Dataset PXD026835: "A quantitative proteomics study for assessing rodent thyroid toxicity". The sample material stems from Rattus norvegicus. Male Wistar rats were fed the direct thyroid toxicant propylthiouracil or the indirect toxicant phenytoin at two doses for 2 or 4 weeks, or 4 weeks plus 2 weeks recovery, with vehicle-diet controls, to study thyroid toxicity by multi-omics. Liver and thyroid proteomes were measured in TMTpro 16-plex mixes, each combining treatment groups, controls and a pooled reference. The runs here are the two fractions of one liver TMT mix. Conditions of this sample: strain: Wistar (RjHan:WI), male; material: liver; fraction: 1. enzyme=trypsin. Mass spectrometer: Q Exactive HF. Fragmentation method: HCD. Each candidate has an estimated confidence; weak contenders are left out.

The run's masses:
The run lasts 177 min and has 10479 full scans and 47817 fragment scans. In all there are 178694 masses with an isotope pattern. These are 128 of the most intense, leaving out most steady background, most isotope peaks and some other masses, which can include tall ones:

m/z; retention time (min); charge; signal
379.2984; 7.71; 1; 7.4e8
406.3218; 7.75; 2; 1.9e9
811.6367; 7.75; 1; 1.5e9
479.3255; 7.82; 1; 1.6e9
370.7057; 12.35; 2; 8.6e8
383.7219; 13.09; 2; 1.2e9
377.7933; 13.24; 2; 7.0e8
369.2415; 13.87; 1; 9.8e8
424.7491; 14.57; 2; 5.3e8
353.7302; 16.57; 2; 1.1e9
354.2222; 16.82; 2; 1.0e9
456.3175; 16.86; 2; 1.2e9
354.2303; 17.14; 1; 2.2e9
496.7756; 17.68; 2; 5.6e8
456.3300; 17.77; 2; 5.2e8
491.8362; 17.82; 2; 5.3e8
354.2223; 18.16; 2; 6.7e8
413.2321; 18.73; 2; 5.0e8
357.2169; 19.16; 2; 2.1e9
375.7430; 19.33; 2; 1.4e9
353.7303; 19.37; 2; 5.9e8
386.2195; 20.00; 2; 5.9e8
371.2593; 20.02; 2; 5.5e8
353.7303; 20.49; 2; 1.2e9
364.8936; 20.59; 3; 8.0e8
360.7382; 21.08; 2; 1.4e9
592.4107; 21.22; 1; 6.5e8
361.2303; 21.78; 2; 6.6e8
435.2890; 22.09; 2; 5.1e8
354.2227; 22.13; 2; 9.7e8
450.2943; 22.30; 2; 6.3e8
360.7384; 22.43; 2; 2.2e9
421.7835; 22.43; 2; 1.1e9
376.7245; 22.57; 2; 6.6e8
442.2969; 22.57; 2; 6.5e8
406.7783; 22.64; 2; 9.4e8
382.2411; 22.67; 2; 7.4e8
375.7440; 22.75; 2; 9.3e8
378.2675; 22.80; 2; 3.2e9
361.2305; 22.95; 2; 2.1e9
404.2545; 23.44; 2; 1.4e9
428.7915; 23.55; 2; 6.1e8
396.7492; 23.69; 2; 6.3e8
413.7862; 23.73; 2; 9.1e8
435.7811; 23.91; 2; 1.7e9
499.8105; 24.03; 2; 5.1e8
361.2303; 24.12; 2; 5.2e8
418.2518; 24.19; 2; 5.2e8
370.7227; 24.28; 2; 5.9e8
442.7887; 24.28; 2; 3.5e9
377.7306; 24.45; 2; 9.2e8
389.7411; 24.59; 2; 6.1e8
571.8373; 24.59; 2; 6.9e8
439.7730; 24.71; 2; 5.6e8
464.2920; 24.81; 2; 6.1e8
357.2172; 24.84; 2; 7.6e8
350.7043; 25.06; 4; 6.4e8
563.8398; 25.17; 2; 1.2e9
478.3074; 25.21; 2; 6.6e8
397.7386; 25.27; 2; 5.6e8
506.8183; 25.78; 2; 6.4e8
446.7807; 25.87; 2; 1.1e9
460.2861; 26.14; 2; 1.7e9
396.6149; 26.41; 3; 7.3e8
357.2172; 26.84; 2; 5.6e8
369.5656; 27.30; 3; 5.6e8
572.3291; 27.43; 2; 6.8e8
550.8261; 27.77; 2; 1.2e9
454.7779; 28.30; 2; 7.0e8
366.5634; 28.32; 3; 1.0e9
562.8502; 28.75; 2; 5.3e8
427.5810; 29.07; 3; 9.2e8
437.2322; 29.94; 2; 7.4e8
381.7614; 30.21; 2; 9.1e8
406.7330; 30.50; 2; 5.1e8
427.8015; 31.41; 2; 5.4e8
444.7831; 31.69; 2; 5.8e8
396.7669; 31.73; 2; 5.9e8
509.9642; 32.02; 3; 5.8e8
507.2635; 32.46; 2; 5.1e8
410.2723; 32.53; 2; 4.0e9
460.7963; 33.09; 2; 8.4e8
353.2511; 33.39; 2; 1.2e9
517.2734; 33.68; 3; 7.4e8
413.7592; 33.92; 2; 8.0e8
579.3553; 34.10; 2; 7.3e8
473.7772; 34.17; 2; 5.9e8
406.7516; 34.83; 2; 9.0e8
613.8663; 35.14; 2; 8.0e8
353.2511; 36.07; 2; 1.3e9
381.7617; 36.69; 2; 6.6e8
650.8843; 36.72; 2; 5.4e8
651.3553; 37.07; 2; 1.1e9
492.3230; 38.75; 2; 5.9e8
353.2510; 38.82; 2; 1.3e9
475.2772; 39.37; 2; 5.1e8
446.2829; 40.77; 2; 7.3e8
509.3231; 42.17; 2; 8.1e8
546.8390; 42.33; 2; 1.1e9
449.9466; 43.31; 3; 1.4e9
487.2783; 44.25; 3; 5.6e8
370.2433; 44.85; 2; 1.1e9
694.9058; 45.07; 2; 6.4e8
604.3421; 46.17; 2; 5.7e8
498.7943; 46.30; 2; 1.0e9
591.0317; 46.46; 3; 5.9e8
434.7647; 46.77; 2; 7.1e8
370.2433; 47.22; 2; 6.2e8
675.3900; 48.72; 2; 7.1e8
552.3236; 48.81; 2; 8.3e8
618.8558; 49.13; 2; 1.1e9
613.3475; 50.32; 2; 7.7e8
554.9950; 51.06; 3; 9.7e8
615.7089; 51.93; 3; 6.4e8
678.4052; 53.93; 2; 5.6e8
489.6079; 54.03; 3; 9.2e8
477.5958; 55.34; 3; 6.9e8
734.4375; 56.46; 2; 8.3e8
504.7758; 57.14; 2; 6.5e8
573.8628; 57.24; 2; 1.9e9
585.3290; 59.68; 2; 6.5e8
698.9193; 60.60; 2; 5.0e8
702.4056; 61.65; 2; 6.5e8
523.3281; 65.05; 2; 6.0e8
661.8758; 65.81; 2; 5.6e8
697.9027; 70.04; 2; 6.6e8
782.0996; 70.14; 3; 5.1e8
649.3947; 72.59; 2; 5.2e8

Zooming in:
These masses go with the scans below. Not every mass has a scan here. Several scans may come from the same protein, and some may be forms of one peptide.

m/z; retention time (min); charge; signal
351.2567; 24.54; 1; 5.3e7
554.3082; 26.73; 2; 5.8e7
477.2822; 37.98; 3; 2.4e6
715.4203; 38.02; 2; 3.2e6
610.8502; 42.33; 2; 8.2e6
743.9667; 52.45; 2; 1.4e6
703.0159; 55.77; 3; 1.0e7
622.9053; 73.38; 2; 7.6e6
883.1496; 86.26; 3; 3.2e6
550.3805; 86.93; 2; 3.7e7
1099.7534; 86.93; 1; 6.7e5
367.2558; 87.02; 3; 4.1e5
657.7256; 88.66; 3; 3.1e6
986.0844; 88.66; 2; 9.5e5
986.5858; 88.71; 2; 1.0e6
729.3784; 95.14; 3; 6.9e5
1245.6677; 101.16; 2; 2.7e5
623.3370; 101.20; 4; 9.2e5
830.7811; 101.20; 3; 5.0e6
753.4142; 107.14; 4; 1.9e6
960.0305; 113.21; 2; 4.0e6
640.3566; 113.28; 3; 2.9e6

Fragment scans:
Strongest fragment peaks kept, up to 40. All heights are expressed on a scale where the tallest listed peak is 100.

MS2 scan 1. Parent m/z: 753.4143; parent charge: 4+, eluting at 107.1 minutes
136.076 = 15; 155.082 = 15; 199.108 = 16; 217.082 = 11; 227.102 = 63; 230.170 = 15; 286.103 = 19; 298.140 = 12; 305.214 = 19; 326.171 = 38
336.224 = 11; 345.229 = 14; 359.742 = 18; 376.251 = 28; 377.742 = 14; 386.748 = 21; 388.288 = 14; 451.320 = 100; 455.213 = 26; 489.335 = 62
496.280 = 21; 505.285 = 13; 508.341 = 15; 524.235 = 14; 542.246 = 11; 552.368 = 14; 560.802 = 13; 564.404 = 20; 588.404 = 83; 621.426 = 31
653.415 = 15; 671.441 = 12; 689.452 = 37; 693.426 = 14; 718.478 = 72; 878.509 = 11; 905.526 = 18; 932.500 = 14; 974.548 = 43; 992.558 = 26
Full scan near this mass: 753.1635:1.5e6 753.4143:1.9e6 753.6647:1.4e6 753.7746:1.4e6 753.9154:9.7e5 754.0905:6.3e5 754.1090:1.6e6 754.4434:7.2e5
Rank 1: (tmtpro)-AIVTTDSLVPEVESVASEC(cam)PGLK(tmtpro) as its M+1 isotope, probability 0.99
Protein: medium-chain acyl-CoA ligase (Acsm1, B5DFA3)
Annotation: 155.082 (int(PG)), 199.108 (int(PE-CO)), 217.082 (int(TD)), 227.102 (int(PE)), 305.214 (intact tag), 326.171 (int(VPE)), 359.742 (y4++), 376.251 (b1), 451.320 (y1), 455.213 (int(PEVE)), 489.335 (b2), 542.246 (int(PEVES)), 564.404 (y2), 588.404 (b3), 621.426 (y3), 671.441 (b4-H2O), 689.452 (b4), 718.478 (y4), 878.509 (y5), 905.526 (b6), 974.548 (b7-H2O), 992.558 (b7)

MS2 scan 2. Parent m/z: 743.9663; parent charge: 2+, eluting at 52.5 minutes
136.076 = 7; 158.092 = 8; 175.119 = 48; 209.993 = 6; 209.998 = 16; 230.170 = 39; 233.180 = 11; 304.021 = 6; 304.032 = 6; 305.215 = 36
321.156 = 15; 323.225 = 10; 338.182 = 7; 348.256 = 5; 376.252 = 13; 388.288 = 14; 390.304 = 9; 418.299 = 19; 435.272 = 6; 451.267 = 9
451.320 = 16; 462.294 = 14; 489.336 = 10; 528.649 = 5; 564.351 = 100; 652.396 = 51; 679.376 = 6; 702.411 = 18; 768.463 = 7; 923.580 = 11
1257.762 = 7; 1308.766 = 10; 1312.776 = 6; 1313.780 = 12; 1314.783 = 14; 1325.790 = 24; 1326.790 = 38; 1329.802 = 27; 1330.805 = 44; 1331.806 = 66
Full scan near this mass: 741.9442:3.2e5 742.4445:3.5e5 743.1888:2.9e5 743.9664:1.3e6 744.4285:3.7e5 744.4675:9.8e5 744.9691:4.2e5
Rank 1: (tmtpro)-AK(tmtpro)DILYR, probability 0.70 or (tmtpro)-AK(tmtpro)DLLYR, probability 0.30
Mass alone cannot separate the I and L versions.
Protein: medium-chain acyl-CoA ligase (Acsm1, B5DFA3)
Annotation (top candidate): 136.076 (immonium Y), 158.092 (y1-NH3), 175.119 (y1), 305.215 (intact tag), 321.156 (y2-NH3), 338.182 (y2), 348.256 (a1), 376.252 (b1), 451.267 (y3), 564.351 (y4), 679.376 (y5), 923.580 (b3)

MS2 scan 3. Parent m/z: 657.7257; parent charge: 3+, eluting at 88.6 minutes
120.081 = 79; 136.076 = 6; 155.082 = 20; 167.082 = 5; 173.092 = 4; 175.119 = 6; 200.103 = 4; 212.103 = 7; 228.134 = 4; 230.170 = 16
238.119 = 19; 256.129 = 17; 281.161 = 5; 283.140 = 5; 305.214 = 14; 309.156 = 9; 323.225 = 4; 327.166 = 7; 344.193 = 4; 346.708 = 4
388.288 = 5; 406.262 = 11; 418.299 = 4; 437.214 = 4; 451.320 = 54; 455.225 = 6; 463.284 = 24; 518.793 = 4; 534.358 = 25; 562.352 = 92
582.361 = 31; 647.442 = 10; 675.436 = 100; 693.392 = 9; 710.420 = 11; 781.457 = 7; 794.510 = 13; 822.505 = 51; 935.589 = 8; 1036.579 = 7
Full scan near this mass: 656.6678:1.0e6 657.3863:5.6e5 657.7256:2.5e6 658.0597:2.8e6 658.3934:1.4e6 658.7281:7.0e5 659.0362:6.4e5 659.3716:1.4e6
Rank 1: (tmtpro)-TGVIFIPGTAQMK(tmtpro), probability 0.99
Protein: medium-chain acyl-CoA ligase (Acsm1, B5DFA3)
Annotation: 120.081 (immonium F), 155.082 (int(PG)), 173.092 (int(TA)), 200.103 (int(AQ)), 238.119 (int(PGT-H2O)), 256.129 (int(PGT)), 305.214 (intact tag), 327.166 (int(PGTA)), 406.262 (b1), 451.320 (y1), 455.225 (int(PGTAQ)), 463.284 (b2), 518.793 (y7++), 534.358 (a3), 562.352 (b3), 582.361 (y2), 647.442 (a4), 675.436 (b4), 693.392 (y3-NH3), 710.420 (y3), 781.457 (y4), 794.510 (a5), 822.505 (b5), 935.589 (b6), 1036.579 (y7)

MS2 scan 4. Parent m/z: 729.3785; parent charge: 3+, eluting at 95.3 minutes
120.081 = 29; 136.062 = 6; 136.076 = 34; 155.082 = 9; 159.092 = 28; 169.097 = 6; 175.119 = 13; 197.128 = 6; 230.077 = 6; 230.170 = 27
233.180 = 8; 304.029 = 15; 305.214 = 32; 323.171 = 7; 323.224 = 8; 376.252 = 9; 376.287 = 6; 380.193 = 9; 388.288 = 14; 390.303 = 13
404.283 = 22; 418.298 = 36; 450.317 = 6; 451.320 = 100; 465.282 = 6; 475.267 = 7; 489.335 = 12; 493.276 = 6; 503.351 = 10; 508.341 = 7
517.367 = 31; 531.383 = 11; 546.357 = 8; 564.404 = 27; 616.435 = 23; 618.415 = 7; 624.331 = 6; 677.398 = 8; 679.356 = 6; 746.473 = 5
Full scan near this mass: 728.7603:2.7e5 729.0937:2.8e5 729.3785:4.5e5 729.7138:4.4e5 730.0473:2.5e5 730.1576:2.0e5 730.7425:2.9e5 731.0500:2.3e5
Rank 1: GPGPALWWVNDQGDEIK(tmtpro), probability 0.90
Protein: medium-chain acyl-CoA ligase (Acsm1, B5DFA3)
Annotation: 155.082 (b2), 159.092 (immonium W), 305.214 (intact tag), 323.171 (int(PGPA)), 380.193 (b5), 451.320 (y1), 465.282 (a6), 475.267 (b6-H2O), 493.276 (b6), 564.404 (y2), 679.356 (b7)

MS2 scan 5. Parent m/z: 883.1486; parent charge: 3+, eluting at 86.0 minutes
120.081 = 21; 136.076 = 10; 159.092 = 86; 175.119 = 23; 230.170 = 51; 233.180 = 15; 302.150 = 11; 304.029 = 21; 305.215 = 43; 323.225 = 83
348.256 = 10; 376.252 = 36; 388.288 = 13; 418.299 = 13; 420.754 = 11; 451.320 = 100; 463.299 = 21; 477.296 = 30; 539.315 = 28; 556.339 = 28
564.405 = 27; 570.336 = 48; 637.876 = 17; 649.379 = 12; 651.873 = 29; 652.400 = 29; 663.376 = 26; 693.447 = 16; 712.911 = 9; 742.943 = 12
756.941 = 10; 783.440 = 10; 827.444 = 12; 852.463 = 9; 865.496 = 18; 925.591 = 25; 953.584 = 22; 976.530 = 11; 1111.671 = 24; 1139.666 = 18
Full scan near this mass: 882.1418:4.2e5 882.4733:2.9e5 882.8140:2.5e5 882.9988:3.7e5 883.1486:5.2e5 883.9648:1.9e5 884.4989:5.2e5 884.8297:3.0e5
Rank 1: (tmtpro)-RGPGPALWWVNDQGDEIK(tmtpro) as its M+1 isotope, probability 0.99
Protein: medium-chain acyl-CoA ligase (Acsm1, B5DFA3)
Annotation: 159.092 (immonium W), 305.215 (intact tag), 420.754 (b6++), 451.320 (y1), 477.296 (b7++), 564.405 (y2), 570.336 (b8++), 663.376 (b9++), 693.447 (y3), 712.911 (b10++), 827.444 (b12++), 865.496 (y5), 925.591 (a7), 953.584 (b7), 976.530 (y6-NH3), 1111.671 (a8), 1139.666 (b8)

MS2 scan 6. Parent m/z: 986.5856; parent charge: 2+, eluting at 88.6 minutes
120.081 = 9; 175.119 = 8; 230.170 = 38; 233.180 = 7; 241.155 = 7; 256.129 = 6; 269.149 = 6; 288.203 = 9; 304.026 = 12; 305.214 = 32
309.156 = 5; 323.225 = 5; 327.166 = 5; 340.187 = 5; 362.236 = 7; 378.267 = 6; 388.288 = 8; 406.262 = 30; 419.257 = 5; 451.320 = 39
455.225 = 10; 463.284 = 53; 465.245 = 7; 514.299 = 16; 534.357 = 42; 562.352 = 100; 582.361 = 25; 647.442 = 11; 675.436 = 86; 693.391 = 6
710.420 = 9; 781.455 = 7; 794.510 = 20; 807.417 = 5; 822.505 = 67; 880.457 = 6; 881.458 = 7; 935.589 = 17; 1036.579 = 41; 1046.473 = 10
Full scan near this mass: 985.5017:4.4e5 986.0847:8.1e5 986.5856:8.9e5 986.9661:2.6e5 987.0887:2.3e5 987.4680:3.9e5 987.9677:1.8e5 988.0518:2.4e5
Rank 1: (tmtpro)-TGVIFIPGTAQMK(tmtpro) as its M+1 isotope, probability 0.99
Protein: medium-chain acyl-CoA ligase (Acsm1, B5DFA3)
Annotation: 120.081 (immonium F), 256.129 (int(PGT)), 305.214 (intact tag), 327.166 (int(PGTA)), 378.267 (a1), 406.262 (b1), 451.320 (y1), 455.225 (int(PGTAQ)), 463.284 (b2), 534.357 (a3), 562.352 (b3), 582.361 (y2), 647.442 (a4), 675.436 (b4), 693.391 (y3-NH3), 710.420 (y3), 781.455 (y4), 794.510 (a5), 822.505 (b5), 935.589 (b6), 1036.579 (y7)

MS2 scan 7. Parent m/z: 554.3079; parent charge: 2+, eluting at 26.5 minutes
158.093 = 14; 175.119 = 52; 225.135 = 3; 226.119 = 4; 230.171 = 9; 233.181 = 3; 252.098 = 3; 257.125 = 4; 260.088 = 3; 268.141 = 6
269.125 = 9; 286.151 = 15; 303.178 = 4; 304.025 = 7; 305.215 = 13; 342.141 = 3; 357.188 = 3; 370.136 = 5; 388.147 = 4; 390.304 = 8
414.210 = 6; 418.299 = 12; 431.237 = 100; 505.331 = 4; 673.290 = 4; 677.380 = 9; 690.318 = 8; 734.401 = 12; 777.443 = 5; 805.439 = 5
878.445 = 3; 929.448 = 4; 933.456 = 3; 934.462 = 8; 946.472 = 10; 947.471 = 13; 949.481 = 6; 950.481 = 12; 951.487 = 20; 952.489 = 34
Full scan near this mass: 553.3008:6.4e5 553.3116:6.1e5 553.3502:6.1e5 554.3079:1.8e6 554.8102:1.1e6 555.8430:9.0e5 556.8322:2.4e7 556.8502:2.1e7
Rank 1: (tmtpro)-ISGDGAQR, probability 0.99
Protein: medium-chain acyl-CoA ligase (Acsm1, B5DFA3)
Annotation: 158.093 (y1-NH3), 175.119 (y1), 257.125 (int(GAQ)), 260.088 (int(SGD)), 286.151 (y2-NH3), 303.178 (y2), 305.215 (intact tag), 357.188 (y3-NH3), 390.304 (a1), 414.210 (y4-NH3), 418.299 (b1), 431.237 (y4), 505.331 (b2), 673.290 (y7-NH3), 677.380 (b4), 690.318 (y7), 734.401 (b5), 777.443 (a6), 805.439 (b6)

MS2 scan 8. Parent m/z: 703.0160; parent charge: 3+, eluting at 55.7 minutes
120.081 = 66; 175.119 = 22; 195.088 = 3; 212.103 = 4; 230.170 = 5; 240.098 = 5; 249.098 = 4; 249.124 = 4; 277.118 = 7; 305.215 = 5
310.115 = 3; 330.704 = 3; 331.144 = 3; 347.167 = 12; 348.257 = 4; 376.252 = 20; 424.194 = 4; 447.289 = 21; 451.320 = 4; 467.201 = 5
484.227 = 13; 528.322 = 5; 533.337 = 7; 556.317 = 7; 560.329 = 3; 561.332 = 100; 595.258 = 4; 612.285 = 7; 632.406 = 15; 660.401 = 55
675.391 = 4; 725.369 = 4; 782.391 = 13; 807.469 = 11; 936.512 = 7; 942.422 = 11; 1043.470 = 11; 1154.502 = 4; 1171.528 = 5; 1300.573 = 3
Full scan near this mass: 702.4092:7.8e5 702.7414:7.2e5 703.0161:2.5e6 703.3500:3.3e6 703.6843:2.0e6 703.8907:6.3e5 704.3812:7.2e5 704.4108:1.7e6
Rank 1: (tmtpro)-AANVFEQTC(cam)GLQHGDR, probability 0.99
Protein: medium-chain acyl-CoA ligase (Acsm1, B5DFA3)
Annotation: 120.081 (immonium F), 175.119 (y1), 195.088 (int(HG)), 249.124 (int(FE-CO)), 277.118 (int(FE)), 305.215 (intact tag), 310.115 (int(HGD)), 331.144 (int(C(cam)GL)), 347.167 (y3), 348.257 (a1), 376.252 (b1), 447.289 (b2), 467.201 (y4-NH3), 484.227 (y4), 533.337 (a3), 561.332 (b3), 595.258 (y5-NH3), 612.285 (y5), 632.406 (a4), 660.401 (b4), 725.369 (y6), 782.391 (y7), 807.469 (b5), 936.512 (b6), 942.422 (y8), 1043.470 (y9), 1154.502 (y10-NH3), 1171.528 (y10), 1300.573 (y11)

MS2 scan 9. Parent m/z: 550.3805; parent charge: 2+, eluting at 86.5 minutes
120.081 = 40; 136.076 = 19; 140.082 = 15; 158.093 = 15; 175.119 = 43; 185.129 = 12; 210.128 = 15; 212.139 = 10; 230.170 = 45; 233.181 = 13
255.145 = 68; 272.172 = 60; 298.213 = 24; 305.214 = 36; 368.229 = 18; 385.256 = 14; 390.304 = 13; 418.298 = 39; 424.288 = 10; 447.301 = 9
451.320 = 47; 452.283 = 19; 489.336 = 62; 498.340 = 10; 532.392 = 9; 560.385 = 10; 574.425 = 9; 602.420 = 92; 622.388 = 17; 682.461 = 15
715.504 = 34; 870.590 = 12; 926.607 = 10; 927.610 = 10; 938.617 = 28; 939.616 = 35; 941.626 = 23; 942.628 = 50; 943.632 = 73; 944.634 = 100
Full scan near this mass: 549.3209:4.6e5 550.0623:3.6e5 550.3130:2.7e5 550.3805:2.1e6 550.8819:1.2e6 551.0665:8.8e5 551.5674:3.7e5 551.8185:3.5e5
Rank 1: (tmtpro)-LALILPR, probability 0.98
Protein: medium-chain acyl-CoA ligase (Acsm1, B5DFA3)
Annotation: 158.093 (y1-NH3), 175.119 (y1), 185.129 (int(AL)), 255.145 (y2-NH3), 272.172 (y2), 298.213 (int(ALI)), 305.214 (intact tag), 368.229 (y3-NH3), 385.256 (y3), 390.304 (a1), 418.298 (b1), 489.336 (b2), 498.340 (y4), 574.425 (a3), 602.420 (b3), 682.461 (y6), 715.504 (b4)

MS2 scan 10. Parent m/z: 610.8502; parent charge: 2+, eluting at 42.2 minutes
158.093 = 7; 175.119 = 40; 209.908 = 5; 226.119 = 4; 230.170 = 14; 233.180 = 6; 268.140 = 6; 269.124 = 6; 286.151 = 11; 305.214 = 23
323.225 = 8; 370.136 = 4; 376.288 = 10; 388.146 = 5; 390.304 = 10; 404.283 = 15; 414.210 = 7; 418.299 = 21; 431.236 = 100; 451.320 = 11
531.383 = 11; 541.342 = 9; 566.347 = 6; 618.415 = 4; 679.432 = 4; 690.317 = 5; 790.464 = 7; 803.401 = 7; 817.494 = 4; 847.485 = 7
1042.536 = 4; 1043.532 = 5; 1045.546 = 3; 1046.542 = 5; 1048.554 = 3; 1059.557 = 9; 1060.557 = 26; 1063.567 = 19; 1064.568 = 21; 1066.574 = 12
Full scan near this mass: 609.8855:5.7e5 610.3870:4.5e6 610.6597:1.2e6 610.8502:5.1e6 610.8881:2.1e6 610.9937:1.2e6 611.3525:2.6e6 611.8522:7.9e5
Relative to scan 7, the neutral mass is about 113.08 Da heavier. Shared peaks include scan 7's b1, y1, y4 and y7. Shifted by that mass: that scan's b2 to 618.415 (b3 here), b4 to 790.464 (b5 here), b5 to 847.485 (b6 here).
Rank 1: (tmtpro)-LISGDGAQR, probability 0.99
Protein: medium-chain acyl-CoA ligase (Acsm1, B5DFA3)
Annotation: 158.093 (y1-NH3), 175.119 (y1), 286.151 (y2-NH3), 305.214 (intact tag), 390.304 (a1), 414.210 (y4-NH3), 418.299 (b1), 431.236 (y4), 531.383 (b2), 618.415 (b3), 690.317 (y7), 790.464 (b5), 803.401 (y8), 847.485 (b6)

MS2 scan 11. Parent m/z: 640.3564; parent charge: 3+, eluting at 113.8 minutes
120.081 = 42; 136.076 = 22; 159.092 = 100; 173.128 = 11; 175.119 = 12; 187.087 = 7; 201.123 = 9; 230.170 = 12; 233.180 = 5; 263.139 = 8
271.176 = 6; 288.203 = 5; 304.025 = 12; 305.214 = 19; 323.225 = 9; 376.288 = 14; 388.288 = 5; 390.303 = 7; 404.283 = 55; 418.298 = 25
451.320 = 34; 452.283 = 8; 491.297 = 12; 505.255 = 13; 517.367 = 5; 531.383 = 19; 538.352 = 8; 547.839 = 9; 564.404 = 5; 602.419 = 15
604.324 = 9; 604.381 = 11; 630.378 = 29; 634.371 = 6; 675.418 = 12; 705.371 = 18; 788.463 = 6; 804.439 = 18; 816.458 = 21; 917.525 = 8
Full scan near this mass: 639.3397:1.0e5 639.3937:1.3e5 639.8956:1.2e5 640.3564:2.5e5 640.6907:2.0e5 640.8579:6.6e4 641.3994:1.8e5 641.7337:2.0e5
Rank 1: (tmtpro)-VPEWWLVTVGC(cam)IR, probability 0.99
Protein: medium-chain acyl-CoA ligase (Acsm1, B5DFA3)
Annotation: 159.092 (immonium W), 173.128 (int(VT-CO)), 175.119 (y1), 201.123 (int(VT)), 271.176 (y2-NH3), 288.203 (y2), 305.214 (intact tag), 376.288 (a1), 404.283 (b1), 505.255 (y4), 604.324 (y5), 630.378 (b3), 705.371 (y6), 788.463 (a4), 804.439 (y7), 816.458 (b4), 917.525 (y8)

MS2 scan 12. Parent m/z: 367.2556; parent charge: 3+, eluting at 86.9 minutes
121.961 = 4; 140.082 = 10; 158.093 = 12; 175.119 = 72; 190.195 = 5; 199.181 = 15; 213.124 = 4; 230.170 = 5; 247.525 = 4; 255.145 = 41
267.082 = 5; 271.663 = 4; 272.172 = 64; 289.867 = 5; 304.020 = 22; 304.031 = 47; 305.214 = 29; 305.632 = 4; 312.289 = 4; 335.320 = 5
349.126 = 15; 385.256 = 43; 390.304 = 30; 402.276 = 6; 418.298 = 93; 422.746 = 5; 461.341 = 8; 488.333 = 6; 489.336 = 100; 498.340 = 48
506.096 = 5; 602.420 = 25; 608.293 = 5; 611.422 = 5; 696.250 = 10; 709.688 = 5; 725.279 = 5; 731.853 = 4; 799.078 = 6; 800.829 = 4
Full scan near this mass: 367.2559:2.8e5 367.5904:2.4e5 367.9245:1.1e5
Same neutral mass as scan 9, at another charge and at about the same time. Shared peaks include scan 9's b1, b2, b3, y1, y2, y3 and y4.
Rank 1: (tmtpro)-LALILPR, probability 0.98
Protein: medium-chain acyl-CoA ligase (Acsm1, B5DFA3)
Annotation: 158.093 (y1-NH3), 175.119 (y1), 255.145 (y2-NH3), 272.172 (y2), 305.214 (intact tag), 385.256 (y3), 390.304 (a1), 418.298 (b1), 461.341 (a2), 489.336 (b2), 498.340 (y4), 602.420 (b3), 611.422 (y5)

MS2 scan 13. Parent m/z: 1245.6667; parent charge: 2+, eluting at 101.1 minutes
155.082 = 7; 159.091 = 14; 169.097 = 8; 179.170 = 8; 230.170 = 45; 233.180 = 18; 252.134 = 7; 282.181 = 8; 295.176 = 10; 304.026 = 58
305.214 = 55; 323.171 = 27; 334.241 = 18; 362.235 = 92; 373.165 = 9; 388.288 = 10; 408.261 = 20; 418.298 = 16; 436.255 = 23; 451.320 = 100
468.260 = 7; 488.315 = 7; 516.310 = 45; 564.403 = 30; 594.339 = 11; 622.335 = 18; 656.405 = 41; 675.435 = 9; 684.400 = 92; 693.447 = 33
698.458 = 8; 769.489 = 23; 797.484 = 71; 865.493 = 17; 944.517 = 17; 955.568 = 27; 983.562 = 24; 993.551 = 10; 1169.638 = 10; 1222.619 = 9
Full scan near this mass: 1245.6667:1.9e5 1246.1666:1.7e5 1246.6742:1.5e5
Against scan 4, this peptide measures about 304.21 Da heavier. Shared peaks include that scan's y1 and y2. Moved by the same mass: scan 4's b5 to 684.400, b6 to 797.484, b7 to 983.562.
Rank 1: (tmtpro)-GPGPALWWVNDQGDEIK(tmtpro), probability 0.99
Protein: medium-chain acyl-CoA ligase (Acsm1, B5DFA3)
Annotation: 155.082 (int(PG)), 159.091 (immonium W), 169.097 (int(PA)), 252.134 (int(PGP)), 282.181 (int(PAL)), 305.214 (intact tag), 323.171 (int(PGPA)), 334.241 (a1), 362.235 (b1), 373.165 (int(WW)), 436.255 (int(PGPAL)), 451.320 (y1), 468.260 (int(PALW)), 488.315 (a3), 516.310 (b3), 564.403 (y2), 622.335 (int(PGPALW)), 656.405 (a5), 675.435 (y3-H2O), 684.400 (b5), 693.447 (y3), 769.489 (a6), 797.484 (b6), 865.493 (y5), 955.568 (a7), 983.562 (b7), 993.551 (y6), 1169.638 (b8), 1222.619 (y8)

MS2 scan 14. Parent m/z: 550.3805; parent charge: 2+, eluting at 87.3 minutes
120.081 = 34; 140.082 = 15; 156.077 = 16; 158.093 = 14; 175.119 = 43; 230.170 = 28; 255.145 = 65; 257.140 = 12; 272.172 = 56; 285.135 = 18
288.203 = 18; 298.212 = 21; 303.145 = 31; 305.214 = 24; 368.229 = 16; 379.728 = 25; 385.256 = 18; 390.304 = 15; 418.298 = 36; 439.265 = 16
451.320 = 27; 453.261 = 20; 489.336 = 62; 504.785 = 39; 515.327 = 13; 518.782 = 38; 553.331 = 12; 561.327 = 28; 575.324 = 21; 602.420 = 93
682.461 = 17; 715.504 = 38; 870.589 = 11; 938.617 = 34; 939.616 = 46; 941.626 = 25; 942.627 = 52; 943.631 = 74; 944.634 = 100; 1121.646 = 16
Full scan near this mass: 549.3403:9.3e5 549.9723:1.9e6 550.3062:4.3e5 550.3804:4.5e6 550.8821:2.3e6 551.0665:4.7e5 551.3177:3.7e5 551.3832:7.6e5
The same precursor as scan 9. Shared peaks include that scan's b1, b2, b3, b4, y1, y2, y3 and y6.
Rank 1: (tmtpro)-LALILPR, probability 0.98
Protein: medium-chain acyl-CoA ligase (Acsm1, B5DFA3)
Annotation: 158.093 (y1-NH3), 175.119 (y1), 255.145 (y2-NH3), 272.172 (y2), 298.212 (int(ALI)), 305.214 (intact tag), 368.229 (y3-NH3), 385.256 (y3), 390.304 (a1), 418.298 (b1), 489.336 (b2), 602.420 (b3), 682.461 (y6), 715.504 (b4)

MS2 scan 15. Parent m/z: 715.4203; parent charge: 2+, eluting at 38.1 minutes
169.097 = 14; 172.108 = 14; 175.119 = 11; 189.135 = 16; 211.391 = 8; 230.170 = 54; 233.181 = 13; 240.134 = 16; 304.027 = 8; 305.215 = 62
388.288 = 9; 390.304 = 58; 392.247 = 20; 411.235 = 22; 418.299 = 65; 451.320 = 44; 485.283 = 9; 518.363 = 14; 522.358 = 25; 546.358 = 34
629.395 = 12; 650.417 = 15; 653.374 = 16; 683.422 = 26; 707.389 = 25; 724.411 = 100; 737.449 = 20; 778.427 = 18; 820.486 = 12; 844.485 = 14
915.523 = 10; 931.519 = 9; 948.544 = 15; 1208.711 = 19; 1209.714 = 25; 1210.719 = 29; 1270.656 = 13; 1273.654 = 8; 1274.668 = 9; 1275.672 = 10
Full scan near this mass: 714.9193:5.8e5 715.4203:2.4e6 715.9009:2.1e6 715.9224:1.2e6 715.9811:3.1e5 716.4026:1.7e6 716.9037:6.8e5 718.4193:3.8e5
Rank 1: (tmtpro)-IQM(ox)SQAK(tmtpro), probability 0.99
Protein: medium-chain acyl-CoA ligase (Acsm1, B5DFA3)
Annotation: 305.215 (intact tag), 390.304 (a1), 418.299 (b1), 451.320 (y1), 518.363 (a2), 522.358 (y2), 546.358 (b2), 629.395 (b3-CH4SO), 650.417 (y3), 683.422 (prec-CH4SO++), 737.449 (y4), 820.486 (y5-CH4SO), 844.485 (b5-CH4SO), 915.523 (b6-CH4SO), 948.544 (y6-CH4SO)

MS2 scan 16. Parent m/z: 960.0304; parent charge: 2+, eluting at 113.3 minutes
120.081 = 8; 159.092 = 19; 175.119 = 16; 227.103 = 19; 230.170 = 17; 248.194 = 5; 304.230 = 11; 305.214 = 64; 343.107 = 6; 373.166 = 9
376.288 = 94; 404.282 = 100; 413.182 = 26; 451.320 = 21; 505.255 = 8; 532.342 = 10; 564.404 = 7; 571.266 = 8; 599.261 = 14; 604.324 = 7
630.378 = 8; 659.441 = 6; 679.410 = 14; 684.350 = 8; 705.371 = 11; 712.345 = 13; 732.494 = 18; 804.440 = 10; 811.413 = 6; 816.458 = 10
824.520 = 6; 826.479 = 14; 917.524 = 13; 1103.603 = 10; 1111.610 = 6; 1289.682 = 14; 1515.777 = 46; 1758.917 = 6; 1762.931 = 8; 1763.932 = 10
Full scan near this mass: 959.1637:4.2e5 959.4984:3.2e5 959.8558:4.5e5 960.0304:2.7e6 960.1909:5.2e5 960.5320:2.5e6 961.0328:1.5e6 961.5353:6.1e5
The same neutral mass as scan 11, in a different charge state and at about the same time. Recurring here: scan 11's b3, b4, y1, y4, y5, y6, y7 and y8.
Rank 1: (tmtpro)-VPEWWLVTVGC(cam)IR, probability 0.99
Protein: medium-chain acyl-CoA ligase (Acsm1, B5DFA3)
Annotation: 159.092 (immonium W), 175.119 (y1), 227.103 (int(PE)), 305.214 (intact tag), 373.166 (int(WW)), 376.288 (a1), 404.282 (b1), 413.182 (int(PEW)), 505.255 (y4), 599.261 (int(PEWW)), 604.324 (y5), 630.378 (b3), 705.371 (y6), 712.345 (int(PEWWL)), 804.440 (y7), 811.413 (int(PEWWLV)), 816.458 (b4), 917.524 (y8), 1103.603 (y9), 1289.682 (y10), 1515.777 (y12)

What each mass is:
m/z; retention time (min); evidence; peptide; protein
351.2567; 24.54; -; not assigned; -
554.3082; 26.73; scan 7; (tmtpro)-ISGDGAQR; Acsm1
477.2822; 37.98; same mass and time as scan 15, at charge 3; (tmtpro)-IQM(ox)SQAK(tmtpro); Acsm1
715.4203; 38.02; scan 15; (tmtpro)-IQM(ox)SQAK(tmtpro); Acsm1
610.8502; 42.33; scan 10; (tmtpro)-LISGDGAQR; Acsm1
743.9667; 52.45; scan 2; (tmtpro)-AK(tmtpro)DILYR (I or L uncertain); Acsm1
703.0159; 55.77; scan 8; (tmtpro)-AANVFEQTC(cam)GLQHGDR; Acsm1
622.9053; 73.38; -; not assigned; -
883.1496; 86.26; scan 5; (tmtpro)-RGPGPALWWVNDQGDEIK(tmtpro) as its M+1 isotope; Acsm1
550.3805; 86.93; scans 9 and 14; (tmtpro)-LALILPR; Acsm1
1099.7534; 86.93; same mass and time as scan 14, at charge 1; (tmtpro)-LALILPR; Acsm1
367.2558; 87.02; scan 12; (tmtpro)-LALILPR; Acsm1
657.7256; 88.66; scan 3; (tmtpro)-TGVIFIPGTAQMK(tmtpro); Acsm1
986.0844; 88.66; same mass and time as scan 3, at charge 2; (tmtpro)-TGVIFIPGTAQMK(tmtpro); Acsm1
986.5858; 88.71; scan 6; (tmtpro)-TGVIFIPGTAQMK(tmtpro) as its M+1 isotope; Acsm1
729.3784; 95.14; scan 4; GPGPALWWVNDQGDEIK(tmtpro); Acsm1
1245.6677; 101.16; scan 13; (tmtpro)-GPGPALWWVNDQGDEIK(tmtpro); Acsm1
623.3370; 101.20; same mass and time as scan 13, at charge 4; (tmtpro)-GPGPALWWVNDQGDEIK(tmtpro); Acsm1
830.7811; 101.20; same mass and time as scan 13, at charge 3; (tmtpro)-GPGPALWWVNDQGDEIK(tmtpro); Acsm1
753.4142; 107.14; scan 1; (tmtpro)-AIVTTDSLVPEVESVASEC(cam)PGLK(tmtpro) as its M+1 isotope; Acsm1
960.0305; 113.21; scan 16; (tmtpro)-VPEWWLVTVGC(cam)IR; Acsm1
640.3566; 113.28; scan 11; (tmtpro)-VPEWWLVTVGC(cam)IR; Acsm1

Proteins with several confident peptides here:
- Scans 1, 2, 3, 4, 5, 6, 7, 8, 9, 10, 11, 12, 13, 14, 15 and 16: 11 peptides of medium-chain acyl-CoA ligase (Acsm1, B5DFA3). These scans cover residues 31-39, 68-85 and 98-183 of its 577 residues.